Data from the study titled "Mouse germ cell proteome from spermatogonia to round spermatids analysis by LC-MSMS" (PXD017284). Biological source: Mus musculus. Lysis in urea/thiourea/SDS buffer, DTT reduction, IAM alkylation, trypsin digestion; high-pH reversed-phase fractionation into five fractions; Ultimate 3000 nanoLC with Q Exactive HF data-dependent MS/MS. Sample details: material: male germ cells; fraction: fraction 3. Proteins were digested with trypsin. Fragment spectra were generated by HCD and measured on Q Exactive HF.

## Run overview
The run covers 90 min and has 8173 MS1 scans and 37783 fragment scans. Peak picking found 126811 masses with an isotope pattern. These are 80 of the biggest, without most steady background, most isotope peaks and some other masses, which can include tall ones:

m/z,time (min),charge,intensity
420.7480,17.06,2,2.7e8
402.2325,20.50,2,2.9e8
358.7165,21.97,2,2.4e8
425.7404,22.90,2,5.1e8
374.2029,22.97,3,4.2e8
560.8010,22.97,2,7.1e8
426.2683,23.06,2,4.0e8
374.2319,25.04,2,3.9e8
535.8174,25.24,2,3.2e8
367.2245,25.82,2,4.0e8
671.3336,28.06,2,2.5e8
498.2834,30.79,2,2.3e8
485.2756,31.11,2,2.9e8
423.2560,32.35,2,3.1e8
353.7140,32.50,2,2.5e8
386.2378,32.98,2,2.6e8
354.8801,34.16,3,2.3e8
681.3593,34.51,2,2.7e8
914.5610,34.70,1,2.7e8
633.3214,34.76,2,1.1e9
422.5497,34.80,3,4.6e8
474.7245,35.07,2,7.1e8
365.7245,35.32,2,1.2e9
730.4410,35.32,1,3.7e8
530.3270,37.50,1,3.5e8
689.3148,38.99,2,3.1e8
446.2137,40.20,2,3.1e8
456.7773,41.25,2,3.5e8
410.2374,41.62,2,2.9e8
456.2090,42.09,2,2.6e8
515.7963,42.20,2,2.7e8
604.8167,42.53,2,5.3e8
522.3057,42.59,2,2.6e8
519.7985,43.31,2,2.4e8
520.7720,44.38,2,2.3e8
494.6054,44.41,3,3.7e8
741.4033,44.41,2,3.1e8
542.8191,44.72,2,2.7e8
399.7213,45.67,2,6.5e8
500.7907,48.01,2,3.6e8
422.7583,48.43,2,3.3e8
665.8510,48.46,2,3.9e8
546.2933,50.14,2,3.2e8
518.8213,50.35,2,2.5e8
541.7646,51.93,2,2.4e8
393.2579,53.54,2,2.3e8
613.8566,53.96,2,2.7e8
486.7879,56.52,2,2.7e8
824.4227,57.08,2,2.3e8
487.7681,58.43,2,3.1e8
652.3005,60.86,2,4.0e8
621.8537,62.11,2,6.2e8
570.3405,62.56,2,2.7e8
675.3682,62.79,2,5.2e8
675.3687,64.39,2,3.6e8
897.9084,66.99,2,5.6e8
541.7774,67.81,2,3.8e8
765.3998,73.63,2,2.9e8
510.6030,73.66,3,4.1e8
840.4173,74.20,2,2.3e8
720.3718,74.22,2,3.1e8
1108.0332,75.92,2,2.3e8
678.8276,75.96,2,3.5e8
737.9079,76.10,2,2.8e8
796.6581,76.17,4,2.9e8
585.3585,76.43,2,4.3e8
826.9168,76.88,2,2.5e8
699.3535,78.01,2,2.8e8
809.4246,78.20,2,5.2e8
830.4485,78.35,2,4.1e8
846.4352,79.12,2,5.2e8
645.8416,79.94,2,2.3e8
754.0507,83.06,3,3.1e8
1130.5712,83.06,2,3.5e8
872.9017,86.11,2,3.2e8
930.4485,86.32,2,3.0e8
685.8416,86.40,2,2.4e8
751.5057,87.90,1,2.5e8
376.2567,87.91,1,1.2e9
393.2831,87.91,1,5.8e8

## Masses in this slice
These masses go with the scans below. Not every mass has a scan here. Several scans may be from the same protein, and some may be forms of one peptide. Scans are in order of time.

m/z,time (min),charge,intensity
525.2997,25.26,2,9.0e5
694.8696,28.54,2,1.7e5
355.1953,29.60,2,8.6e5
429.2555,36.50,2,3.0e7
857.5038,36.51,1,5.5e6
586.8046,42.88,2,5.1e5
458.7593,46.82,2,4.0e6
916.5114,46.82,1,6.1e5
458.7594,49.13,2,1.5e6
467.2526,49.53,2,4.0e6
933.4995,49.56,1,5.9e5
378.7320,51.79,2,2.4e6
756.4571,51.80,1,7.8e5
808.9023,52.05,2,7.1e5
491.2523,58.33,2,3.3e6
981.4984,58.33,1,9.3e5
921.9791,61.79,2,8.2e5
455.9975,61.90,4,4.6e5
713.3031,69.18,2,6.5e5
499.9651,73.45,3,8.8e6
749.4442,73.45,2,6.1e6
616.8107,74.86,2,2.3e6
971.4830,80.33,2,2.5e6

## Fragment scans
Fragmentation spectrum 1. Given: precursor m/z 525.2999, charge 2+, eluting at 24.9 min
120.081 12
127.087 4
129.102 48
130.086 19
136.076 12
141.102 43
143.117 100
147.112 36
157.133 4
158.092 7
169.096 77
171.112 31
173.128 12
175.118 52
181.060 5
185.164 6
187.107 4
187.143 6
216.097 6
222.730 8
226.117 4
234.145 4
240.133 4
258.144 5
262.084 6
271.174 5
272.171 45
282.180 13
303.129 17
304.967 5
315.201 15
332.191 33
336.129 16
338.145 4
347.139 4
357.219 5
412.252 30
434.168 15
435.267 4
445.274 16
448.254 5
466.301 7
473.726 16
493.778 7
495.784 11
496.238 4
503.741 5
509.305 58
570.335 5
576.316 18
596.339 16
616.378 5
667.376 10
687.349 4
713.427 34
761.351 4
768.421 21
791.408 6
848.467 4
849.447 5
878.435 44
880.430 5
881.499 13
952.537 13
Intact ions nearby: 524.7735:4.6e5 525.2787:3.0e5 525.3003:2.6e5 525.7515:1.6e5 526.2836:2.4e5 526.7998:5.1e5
Assignment: PALTASPPPAK
Match probability: 99%
Protein: Nuclear envelope pore membrane protein POM 121 (Pom121, Q8K3Z9)
Peak labels: 129.102 is y1-18; 130.086 is y1-17; 141.102 is a2; 147.112 is y1; 169.096 is b2; 282.180 is b3; 315.201 is y3; 412.252 is y4; 509.305 is y5; 596.339 is y6; 667.376 is y7; 768.421 is y8; 881.499 is y9; 952.537 is y10

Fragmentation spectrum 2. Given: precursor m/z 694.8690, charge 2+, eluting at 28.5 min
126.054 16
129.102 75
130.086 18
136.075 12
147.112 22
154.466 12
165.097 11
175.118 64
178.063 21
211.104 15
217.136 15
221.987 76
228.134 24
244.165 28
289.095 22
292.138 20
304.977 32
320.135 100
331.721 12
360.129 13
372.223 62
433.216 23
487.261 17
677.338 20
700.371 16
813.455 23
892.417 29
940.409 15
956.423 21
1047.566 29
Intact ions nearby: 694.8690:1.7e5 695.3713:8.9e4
Assignment: VQNPHLNVPSQR
Match probability: 99%
Protein: A kinase anchor protein 11 (Akap11, E9Q777)
Peak labels: 175.118 is y1; 211.104 is b2-17; 228.134 is b2; 487.261 is y4; 700.371 is y6; 813.455 is y7; 1047.566 is y9

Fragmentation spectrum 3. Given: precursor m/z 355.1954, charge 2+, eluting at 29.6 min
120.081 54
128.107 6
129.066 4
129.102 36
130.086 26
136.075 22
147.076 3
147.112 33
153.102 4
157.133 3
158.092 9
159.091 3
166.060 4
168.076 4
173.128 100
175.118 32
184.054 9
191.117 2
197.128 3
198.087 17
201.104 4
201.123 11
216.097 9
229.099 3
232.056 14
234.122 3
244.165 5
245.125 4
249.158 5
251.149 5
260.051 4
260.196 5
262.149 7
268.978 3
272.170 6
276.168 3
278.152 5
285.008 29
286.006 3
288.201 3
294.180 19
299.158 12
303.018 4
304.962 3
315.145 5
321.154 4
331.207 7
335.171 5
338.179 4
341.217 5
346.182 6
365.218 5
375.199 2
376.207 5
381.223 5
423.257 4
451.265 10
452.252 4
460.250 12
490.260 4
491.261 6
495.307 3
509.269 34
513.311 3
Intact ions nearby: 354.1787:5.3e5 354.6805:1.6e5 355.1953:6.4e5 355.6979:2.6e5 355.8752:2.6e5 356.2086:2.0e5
Assignment: SLGSAFK
Match probability: 99%
Protein: A kinase anchor protein 11 (Akap11, E9Q777)
Peak labels: 120.081 is immonium F; 129.102 is y1-18; 130.086 is y1-17; 147.112 is y1; 173.128 is a2; 198.087 is internal GSA-18; 201.123 is b2; 216.097 is internal GSA; 276.168 is y2-18; 294.180 is y2; 365.218 is y3; 452.252 is y4; 491.261 is y5-18; 509.269 is y5

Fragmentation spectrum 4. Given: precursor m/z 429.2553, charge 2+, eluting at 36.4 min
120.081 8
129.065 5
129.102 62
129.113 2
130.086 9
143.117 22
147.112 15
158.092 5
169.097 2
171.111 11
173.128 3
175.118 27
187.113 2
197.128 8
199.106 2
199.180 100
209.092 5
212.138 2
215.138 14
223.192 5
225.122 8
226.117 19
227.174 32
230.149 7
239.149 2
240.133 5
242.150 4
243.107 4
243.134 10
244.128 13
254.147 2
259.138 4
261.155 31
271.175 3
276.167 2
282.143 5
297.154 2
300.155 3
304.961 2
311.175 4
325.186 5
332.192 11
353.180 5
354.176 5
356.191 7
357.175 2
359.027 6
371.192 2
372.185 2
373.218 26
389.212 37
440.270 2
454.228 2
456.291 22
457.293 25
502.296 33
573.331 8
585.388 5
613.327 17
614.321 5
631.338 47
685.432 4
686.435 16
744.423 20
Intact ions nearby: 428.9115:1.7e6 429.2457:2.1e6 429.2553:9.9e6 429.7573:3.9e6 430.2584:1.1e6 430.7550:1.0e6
Assignment: LLELGANK
Match probability: 99%
Protein: Ankyrin repeat, SAM and basic leucine zipper domain-containing protein 1 (Asz1, Q8VD46)
Peak labels: 129.065 is internal GA; 129.102 is y1-18; 130.086 is y1-17; 143.117 is internal LG-28; 147.112 is y1; 171.111 is internal LG; 199.180 is a2; 215.138 is internal LE-28; 225.122 is internal LE-18; 227.174 is b2; 242.150 is internal LGA; 243.107 is internal GAN; 243.134 is internal LE; 244.128 is y2-17; 261.155 is y2; 282.143 is internal ELG-18; 300.155 is internal ELG; 332.192 is y3; 356.191 is internal LGAN; 371.192 is internal ELGA; 372.185 is y4-17; 389.212 is y4; 502.296 is y5; 613.327 is y6-18; 631.338 is y6; 744.423 is y7

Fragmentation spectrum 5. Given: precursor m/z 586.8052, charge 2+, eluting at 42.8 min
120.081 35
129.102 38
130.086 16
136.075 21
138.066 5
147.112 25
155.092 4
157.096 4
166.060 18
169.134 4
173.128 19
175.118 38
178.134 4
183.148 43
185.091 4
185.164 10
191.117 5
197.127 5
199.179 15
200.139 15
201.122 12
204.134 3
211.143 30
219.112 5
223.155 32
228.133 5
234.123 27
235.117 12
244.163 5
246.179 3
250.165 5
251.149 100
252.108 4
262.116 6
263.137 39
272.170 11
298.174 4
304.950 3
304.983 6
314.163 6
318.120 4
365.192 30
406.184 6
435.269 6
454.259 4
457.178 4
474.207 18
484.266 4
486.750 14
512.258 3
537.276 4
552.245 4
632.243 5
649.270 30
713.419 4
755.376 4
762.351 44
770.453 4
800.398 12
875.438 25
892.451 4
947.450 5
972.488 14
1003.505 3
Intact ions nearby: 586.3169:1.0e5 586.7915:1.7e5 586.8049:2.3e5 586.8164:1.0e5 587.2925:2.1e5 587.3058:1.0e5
Assignment: LSPLINEAC[+57.0215]R
Match probability: 99%
Protein: A kinase anchor protein 11 (Akap11, E9Q777)
Peak labels: 173.128 is a2; 175.118 is y1; 201.122 is b2; 298.174 is b3; 318.120 is y2-17; 406.184 is y3; 486.750 is y8^2; 632.243 is y5-17; 649.270 is y5; 762.351 is y6; 875.438 is y7; 972.488 is y8

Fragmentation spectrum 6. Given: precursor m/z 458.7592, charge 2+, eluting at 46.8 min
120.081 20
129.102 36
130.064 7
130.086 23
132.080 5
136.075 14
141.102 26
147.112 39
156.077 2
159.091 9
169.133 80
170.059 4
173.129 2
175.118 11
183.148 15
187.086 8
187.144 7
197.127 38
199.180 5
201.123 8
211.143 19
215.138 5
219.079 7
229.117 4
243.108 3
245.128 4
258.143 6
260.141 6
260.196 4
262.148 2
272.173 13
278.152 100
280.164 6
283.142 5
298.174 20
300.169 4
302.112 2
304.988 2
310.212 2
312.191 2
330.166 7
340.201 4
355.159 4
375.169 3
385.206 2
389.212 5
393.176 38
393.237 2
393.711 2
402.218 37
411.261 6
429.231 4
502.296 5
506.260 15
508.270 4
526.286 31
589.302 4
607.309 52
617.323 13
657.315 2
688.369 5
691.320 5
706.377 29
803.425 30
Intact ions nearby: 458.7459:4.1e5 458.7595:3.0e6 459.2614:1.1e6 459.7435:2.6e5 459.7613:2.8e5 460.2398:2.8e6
Assignment: IPVTLN[+0.9840]MK
Match probability: 99%
Protein: Acyl-protein thioesterase 2 (Lypla2, Q9WTL7)
Peak labels: 129.102 is y1-18; 130.086 is y1-17; 147.112 is y1; 169.133 is internal PV-28; 173.129 is internal VT-28; 183.148 is a2; 187.144 is internal TL-28; 197.127 is internal PV; 201.123 is internal VT; 211.143 is b2; 215.138 is internal TL; 229.117 is internal LN[+0.9840]; 260.141 is y2-18; 278.152 is y2; 280.164 is internal PVT-18; 298.174 is internal PVT; 310.212 is b3; 330.166 is internal TLN[+0.9840]; 375.169 is y3-18; 393.176 is y3; 402.218 is y7^2; 411.261 is b4; 429.231 is internal VTLN[+0.9840]; 506.260 is y4; 526.286 is internal PVTLN[+0.9840]; 589.302 is y5-18; 607.309 is y5; 688.369 is y6-18; 706.377 is y6; 803.425 is y7

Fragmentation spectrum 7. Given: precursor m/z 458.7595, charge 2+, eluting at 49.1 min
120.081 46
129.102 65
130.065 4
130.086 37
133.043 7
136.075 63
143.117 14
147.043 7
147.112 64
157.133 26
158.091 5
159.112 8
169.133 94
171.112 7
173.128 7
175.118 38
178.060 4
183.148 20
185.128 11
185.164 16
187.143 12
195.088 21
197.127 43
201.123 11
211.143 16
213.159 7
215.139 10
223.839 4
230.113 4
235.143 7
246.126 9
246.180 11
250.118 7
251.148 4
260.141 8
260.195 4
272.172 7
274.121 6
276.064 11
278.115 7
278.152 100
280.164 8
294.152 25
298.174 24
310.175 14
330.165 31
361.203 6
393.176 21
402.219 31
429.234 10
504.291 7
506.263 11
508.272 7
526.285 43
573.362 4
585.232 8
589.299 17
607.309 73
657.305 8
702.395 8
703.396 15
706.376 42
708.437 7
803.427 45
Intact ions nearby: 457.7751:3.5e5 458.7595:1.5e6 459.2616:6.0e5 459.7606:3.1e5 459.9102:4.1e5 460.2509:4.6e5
The same precursor as scan 6, but 2 min later. Shared peaks include that scan's y1, y2, y3, y4, y5, y6, y7 and y7^2.
Assignment: IPVTLN[+0.9840]MK
Match probability: 99%
Protein: Acyl-protein thioesterase 2 (Lypla2, Q9WTL7)
Peak labels: 129.102 is y1-18; 130.086 is y1-17; 147.112 is y1; 183.148 is a2; 211.143 is b2; 260.141 is y2-18; 278.152 is y2; 280.164 is internal PVT-18; 298.174 is internal PVT; 330.165 is internal TLN[+0.9840]; 393.176 is y3; 402.219 is y7^2; 429.234 is internal VTLN[+0.9840]; 506.263 is y4; 526.285 is internal PVTLN[+0.9840]; 589.299 is y5-18; 607.309 is y5; 706.376 is y6; 803.427 is y7

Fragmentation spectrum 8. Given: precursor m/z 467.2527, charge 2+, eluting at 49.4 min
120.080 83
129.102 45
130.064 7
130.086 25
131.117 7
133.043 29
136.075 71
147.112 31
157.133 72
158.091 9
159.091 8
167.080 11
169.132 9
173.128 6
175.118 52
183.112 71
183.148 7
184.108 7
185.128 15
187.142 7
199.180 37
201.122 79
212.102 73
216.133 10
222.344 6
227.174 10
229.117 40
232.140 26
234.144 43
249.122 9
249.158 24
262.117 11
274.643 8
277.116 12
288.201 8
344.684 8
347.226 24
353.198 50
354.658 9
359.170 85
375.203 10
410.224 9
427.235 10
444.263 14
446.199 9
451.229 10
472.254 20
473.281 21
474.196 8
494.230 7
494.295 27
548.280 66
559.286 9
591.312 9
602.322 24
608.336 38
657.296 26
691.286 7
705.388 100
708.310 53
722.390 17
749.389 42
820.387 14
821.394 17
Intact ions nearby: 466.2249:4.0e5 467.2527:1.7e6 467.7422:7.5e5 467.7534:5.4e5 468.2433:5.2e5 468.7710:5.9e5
Assignment: LDPNFLSK
Match probability: 99%
Protein: Fanconi anemia group D2 protein homolog (Fancd2, Q80V62)
Peak labels: 120.080 is immonium F; 129.102 is y1-18; 130.086 is y1-17; 147.112 is y1; 201.122 is a2; 216.133 is y2-18; 229.117 is b2; 234.144 is y2; 344.684 is y6-17^2; 347.226 is y3; 353.198 is y6^2; 359.170 is internal PNF; 375.203 is internal NFL; 472.254 is internal PNFL; 474.196 is internal DPNF; 494.295 is y4; 559.286 is internal PNFLS; 591.312 is y5-17; 608.336 is y5; 705.388 is y6
Further peaks fit a co-eluting peptide: LLC[+57.0215]PFER (2+), giving 175.118 is y1; 227.174 is b2; 451.229 is y3; 548.280 is y4; 708.310 is y5; 821.394 is y6

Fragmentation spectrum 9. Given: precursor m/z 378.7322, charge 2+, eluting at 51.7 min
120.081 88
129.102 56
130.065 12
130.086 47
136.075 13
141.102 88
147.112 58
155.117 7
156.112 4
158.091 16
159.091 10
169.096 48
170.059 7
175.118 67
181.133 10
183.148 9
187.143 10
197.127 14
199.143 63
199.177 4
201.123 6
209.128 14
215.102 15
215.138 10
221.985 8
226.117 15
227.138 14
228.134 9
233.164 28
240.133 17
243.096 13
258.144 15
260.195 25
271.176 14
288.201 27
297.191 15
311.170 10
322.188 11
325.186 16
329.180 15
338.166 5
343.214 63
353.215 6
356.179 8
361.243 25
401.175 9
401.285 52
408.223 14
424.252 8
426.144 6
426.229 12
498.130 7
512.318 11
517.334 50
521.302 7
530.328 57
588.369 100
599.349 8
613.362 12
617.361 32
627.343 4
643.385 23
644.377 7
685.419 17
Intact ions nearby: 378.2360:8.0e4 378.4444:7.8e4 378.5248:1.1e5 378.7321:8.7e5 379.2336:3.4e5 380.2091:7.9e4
Assignment: APAGVTLK
Match probability: 99%
Protein: Inosine-5'-monophosphate dehydrogenase 2 (Impdh2, P24547) (or a close relative)
Peak labels: 129.102 is y1-18; 130.086 is y1-17; 141.102 is a2; 147.112 is y1; 169.096 is b2; 226.117 is internal PAG; 228.134 is internal AGV; 240.133 is b3; 258.144 is internal GVT; 260.195 is y2; 325.186 is internal PAGV; 329.180 is internal AGVT; 343.214 is y7^2; 361.243 is y3; 517.334 is y5; 588.369 is y6; 685.419 is y7

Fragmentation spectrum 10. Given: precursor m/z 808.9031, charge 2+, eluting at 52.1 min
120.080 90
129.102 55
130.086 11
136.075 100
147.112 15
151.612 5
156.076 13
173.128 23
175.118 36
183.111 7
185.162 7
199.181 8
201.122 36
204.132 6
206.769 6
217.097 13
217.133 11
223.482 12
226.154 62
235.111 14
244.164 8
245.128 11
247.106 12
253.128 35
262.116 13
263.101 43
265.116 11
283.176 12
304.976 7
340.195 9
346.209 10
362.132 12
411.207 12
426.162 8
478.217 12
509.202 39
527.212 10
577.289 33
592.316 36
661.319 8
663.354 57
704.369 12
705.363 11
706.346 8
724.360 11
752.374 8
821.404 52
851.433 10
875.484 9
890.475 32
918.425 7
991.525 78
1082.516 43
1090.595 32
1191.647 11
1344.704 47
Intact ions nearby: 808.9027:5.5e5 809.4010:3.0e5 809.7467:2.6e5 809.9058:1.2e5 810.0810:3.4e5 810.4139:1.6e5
Assignment: FDYTVTNLAGGPKPH
Match probability: 99%
Protein: Lysophosphatidic acid phosphatase type 6 (Acp6, Q8BP40)
Peak labels: 120.080 is immonium F; 136.075 is immonium Y; 156.076 is y1; 173.128 is internal TV-28; 183.111 is internal TV-18; 201.122 is internal TV; 226.154 is internal PK; 247.106 is internal YT-18; 253.128 is y2; 263.101 is b2; 265.116 is internal YT; 283.176 is internal GPK; 340.195 is internal GGPK; 426.162 is b3; 509.202 is b4-18; 527.212 is b4; 592.316 is y6; 663.354 is y7; 890.475 is y9; 991.525 is y10; 1082.516 is b10; 1090.595 is y11; 1191.647 is y12

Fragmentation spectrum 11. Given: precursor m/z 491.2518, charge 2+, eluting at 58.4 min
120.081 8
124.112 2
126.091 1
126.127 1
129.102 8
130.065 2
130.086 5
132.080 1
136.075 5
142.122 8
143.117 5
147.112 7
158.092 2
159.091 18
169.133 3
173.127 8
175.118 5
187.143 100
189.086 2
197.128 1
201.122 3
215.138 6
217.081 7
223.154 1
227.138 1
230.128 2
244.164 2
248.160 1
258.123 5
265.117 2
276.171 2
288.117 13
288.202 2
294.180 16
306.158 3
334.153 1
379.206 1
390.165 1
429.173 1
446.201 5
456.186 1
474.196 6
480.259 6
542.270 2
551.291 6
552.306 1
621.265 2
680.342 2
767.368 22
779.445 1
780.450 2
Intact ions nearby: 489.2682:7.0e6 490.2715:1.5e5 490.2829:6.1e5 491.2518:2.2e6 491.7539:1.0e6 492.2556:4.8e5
Assignment: TISEAWFK
Match probability: 99%
Protein: Fanconi anemia group D2 protein homolog (Fancd2, Q80V62)
Peak labels: 120.081 is immonium F; 129.102 is y1-18; 130.086 is y1-17; 147.112 is y1; 159.091 is immonium W; 173.127 is internal IS-28; 187.143 is a2; 189.086 is internal SE-28; 197.128 is b2-18; 201.122 is internal IS; 215.138 is b2; 217.081 is internal SE; 230.128 is internal AW-28; 258.123 is internal AW; 276.171 is y2-18; 288.117 is internal SEA; 294.180 is y2; 306.158 is internal WF-28; 334.153 is internal WF; 474.196 is internal SEAW; 480.259 is y3; 551.291 is y4; 680.342 is y5; 767.368 is y6

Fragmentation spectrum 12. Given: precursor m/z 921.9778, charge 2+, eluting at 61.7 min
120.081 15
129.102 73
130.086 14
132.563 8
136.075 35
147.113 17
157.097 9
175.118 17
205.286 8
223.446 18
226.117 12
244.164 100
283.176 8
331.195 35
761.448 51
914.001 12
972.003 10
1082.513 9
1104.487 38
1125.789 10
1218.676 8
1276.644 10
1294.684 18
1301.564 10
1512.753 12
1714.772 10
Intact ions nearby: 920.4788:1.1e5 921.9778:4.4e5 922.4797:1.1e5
Assignment: KYEQGFITDPVVLSPK, carrying a sodium ion in place of a proton (+21.982 Da) at an undetermined site
Match probability: 40%
Next best: other [60%]
Protein: Inosine-5'-monophosphate dehydrogenase 2 (Impdh2, P24547), if the peptide is right
Peak labels: 120.081 is immonium F; 129.102 is y1-18; 130.086 is y1-17; 136.075 is immonium Y; 147.113 is y1; 244.164 is y2; 331.195 is y3; 1104.487 is b9; 1294.684 is y12; 1512.753 is b13

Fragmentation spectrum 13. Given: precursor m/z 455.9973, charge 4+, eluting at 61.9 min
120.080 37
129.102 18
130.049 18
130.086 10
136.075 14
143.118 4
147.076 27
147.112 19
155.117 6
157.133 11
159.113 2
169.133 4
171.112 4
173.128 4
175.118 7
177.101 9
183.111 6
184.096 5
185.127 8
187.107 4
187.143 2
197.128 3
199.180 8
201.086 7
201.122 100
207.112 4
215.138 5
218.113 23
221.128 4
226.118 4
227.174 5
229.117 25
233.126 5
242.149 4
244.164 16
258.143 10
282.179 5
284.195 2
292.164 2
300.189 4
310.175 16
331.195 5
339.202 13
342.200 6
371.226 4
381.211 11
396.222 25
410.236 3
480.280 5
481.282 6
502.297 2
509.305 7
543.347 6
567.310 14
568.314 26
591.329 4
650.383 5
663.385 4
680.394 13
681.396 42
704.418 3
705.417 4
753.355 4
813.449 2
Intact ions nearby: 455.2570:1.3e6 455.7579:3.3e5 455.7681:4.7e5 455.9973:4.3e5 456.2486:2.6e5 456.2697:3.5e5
Assignment: KYEQGFITDPVVLSPK
Match probability: 90%
Protein: Inosine-5'-monophosphate dehydrogenase 2 (Impdh2, P24547)
Peak labels: 120.080 is immonium F; 129.102 is y1-18; 130.086 is y1-17; 136.075 is immonium Y; 147.112 is y1; 244.164 is y2; 292.164 is b2; 331.195 is y3; 543.347 is y5; 753.355 is b6

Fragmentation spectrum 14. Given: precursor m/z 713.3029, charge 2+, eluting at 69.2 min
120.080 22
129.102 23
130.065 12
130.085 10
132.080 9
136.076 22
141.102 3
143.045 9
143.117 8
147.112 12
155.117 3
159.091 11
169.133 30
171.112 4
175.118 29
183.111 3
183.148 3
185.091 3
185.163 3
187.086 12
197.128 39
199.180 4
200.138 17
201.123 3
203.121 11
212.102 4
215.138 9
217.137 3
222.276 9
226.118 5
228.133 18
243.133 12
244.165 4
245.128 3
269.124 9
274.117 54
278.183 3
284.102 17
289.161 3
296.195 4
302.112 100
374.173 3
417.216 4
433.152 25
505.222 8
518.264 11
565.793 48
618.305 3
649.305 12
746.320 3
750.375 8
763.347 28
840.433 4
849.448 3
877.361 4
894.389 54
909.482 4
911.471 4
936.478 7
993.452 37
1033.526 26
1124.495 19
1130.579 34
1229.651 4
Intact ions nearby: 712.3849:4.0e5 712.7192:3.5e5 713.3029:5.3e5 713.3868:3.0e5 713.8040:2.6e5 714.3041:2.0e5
Assignment: DWMVMNMTQNR
Match probability: 99%
Protein: Dedicator of cytokinesis protein 5 (Dock5, B2RY04)
Peak labels: 159.091 is immonium W; 175.118 is y1; 274.117 is a2; 284.102 is b2-18; 289.161 is y2; 302.112 is b2; 417.216 is y3; 433.152 is b3; 518.264 is y4; 649.305 is y5; 746.320 is y6-17; 763.347 is y6; 877.361 is y7-17; 894.389 is y7; 993.452 is y8; 1124.495 is y9

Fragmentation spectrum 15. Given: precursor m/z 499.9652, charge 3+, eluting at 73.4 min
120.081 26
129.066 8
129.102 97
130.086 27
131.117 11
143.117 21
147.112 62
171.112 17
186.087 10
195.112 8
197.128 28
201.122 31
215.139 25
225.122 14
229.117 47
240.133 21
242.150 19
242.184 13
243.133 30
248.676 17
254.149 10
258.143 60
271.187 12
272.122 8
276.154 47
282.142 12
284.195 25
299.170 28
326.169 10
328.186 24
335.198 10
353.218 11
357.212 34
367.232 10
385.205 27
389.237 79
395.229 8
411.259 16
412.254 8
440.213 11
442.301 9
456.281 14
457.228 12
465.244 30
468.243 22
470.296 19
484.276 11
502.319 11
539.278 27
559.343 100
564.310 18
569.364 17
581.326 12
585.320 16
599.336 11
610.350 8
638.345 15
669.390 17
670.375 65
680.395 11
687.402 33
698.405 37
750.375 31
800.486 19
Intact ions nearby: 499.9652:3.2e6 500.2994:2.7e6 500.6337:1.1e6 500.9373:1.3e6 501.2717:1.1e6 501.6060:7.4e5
Assignment: LKDLVELQGILEK
Match probability: 99%
Protein: Fanconi anemia group D2 protein homolog (Fancd2, Q80V62)
Peak labels: 129.102 is y1-18; 130.086 is y1-17; 143.117 is internal GI-28; 147.112 is y1; 171.112 is internal GI; 186.087 is internal QG; 201.122 is internal DL-28; 215.139 is internal EL-28; 225.122 is internal EL-18; 229.117 is internal DL; 242.150 is internal LQ; 242.184 is b2; 243.133 is internal EL; 258.143 is y2-18; 276.154 is y2; 284.195 is internal GIL; 299.170 is internal LQG; 328.186 is internal DLV; 335.198 is y6-18^2; 357.212 is b3; 389.237 is y3; 412.254 is internal LQGI; 442.301 is a4; 456.281 is internal KDLV; 457.228 is internal DLVE; 470.296 is b4; 502.319 is y4; 559.343 is y5; 569.364 is b5; 669.390 is y6-18; 670.375 is y6-17; 680.395 is b6-18; 687.402 is y6; 698.405 is b6; 800.486 is y7

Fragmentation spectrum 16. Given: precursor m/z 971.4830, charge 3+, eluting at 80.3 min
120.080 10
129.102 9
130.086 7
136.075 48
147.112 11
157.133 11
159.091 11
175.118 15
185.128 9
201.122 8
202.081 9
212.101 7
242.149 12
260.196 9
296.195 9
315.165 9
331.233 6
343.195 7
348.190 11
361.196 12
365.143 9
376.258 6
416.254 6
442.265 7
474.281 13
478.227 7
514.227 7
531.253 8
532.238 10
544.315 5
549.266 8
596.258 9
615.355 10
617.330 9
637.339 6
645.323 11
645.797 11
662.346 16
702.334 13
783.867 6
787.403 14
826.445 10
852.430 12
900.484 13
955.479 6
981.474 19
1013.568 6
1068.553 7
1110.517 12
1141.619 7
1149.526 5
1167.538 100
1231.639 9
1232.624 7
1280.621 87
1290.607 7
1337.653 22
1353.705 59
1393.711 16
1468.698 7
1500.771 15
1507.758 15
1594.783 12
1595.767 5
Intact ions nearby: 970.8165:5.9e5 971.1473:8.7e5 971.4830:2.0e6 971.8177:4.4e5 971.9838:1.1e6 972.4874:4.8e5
Assignment: NPTFNDHLHDVLYIYLEHTDNVLK with an M+2 precursor
Match probability: 90%
Protein: Fanconi anemia group D2 protein homolog (Fancd2, Q80V62)
Peak labels: 120.080 is immonium F; 129.102 is y1-18; 130.086 is y1-17; 136.075 is immonium Y; 147.112 is y1; 212.101 is b2; 260.196 is y2; 596.258 is b10^2; 645.797 is b11^2; 702.334 is b12^2; 783.867 is b13^2; 826.445 is y7; 955.479 is y8; 1068.553 is y9; 1231.639 is y10; 1290.607 is b11; 1507.758 is y12

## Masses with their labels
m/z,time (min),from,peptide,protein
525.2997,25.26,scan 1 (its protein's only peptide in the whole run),PALTASPPPAK,Pom121 (rests on one peptide)
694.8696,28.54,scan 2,VQNPHLNVPSQR,Akap11
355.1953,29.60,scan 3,SLGSAFK,Akap11
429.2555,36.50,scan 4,LLELGANK,Asz1
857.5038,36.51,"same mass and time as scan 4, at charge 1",LLELGANK,Asz1
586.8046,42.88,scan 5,LSPLINEAC[+57.0215]R,Akap11
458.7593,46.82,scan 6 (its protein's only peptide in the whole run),IPVTLN[+0.9840]MK,Lypla2 (rests on one peptide)
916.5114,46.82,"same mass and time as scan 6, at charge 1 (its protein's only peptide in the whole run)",IPVTLN[+0.9840]MK,Lypla2 (rests on one peptide)
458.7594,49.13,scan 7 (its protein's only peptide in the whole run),IPVTLN[+0.9840]MK,Lypla2 (rests on one peptide)
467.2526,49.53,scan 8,LDPNFLSK,Fancd2
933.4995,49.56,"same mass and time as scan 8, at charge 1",LDPNFLSK,Fancd2
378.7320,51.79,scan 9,APAGVTLK,Impdh2 (or a close relative)
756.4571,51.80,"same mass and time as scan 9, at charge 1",APAGVTLK,Impdh2 (or a close relative)
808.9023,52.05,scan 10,FDYTVTNLAGGPKPH,Acp6
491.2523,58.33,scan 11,TISEAWFK,Fancd2
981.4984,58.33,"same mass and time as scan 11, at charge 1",TISEAWFK,Fancd2
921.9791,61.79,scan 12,KYEQGFITDPVVLSPK with a sodium ion in place of a proton (+21.982 Da); the site is not settled (only a guess),"Impdh2, if the peptide is right"
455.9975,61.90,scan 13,KYEQGFITDPVVLSPK,Impdh2
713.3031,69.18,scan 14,DWMVMNMTQNR,Dock5
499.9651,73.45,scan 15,LKDLVELQGILEK,Fancd2
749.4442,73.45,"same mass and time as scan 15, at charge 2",LKDLVELQGILEK,Fancd2
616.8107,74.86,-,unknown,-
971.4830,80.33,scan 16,NPTFNDHLHDVLYIYLEHTDNVLK with an M+2 precursor,Fancd2

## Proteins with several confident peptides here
- Scans 2, 3 and 5: 3 peptides of A kinase anchor protein 11 (Akap11, E9Q777). These scans cover residues 556-562, 1220-1231 and 1562-1571 of its 1894 residues.
- Scans 8, 11, 15 and 16: 4 peptides of Fanconi anemia group D2 protein homolog (Fancd2, Q80V62). These scans cover residues 252-259, 357-364, 813-825 and 1173-1196 of its 1450 residues.
- Scans 9 and 13: 2 peptides of Inosine-5'-monophosphate dehydrogenase 2 (Impdh2, P24547). These scans cover residues 109-124 and 188-195 of its 514 residues. 1 of the peptides could also come from a close relative. Scan 12 may belong here too.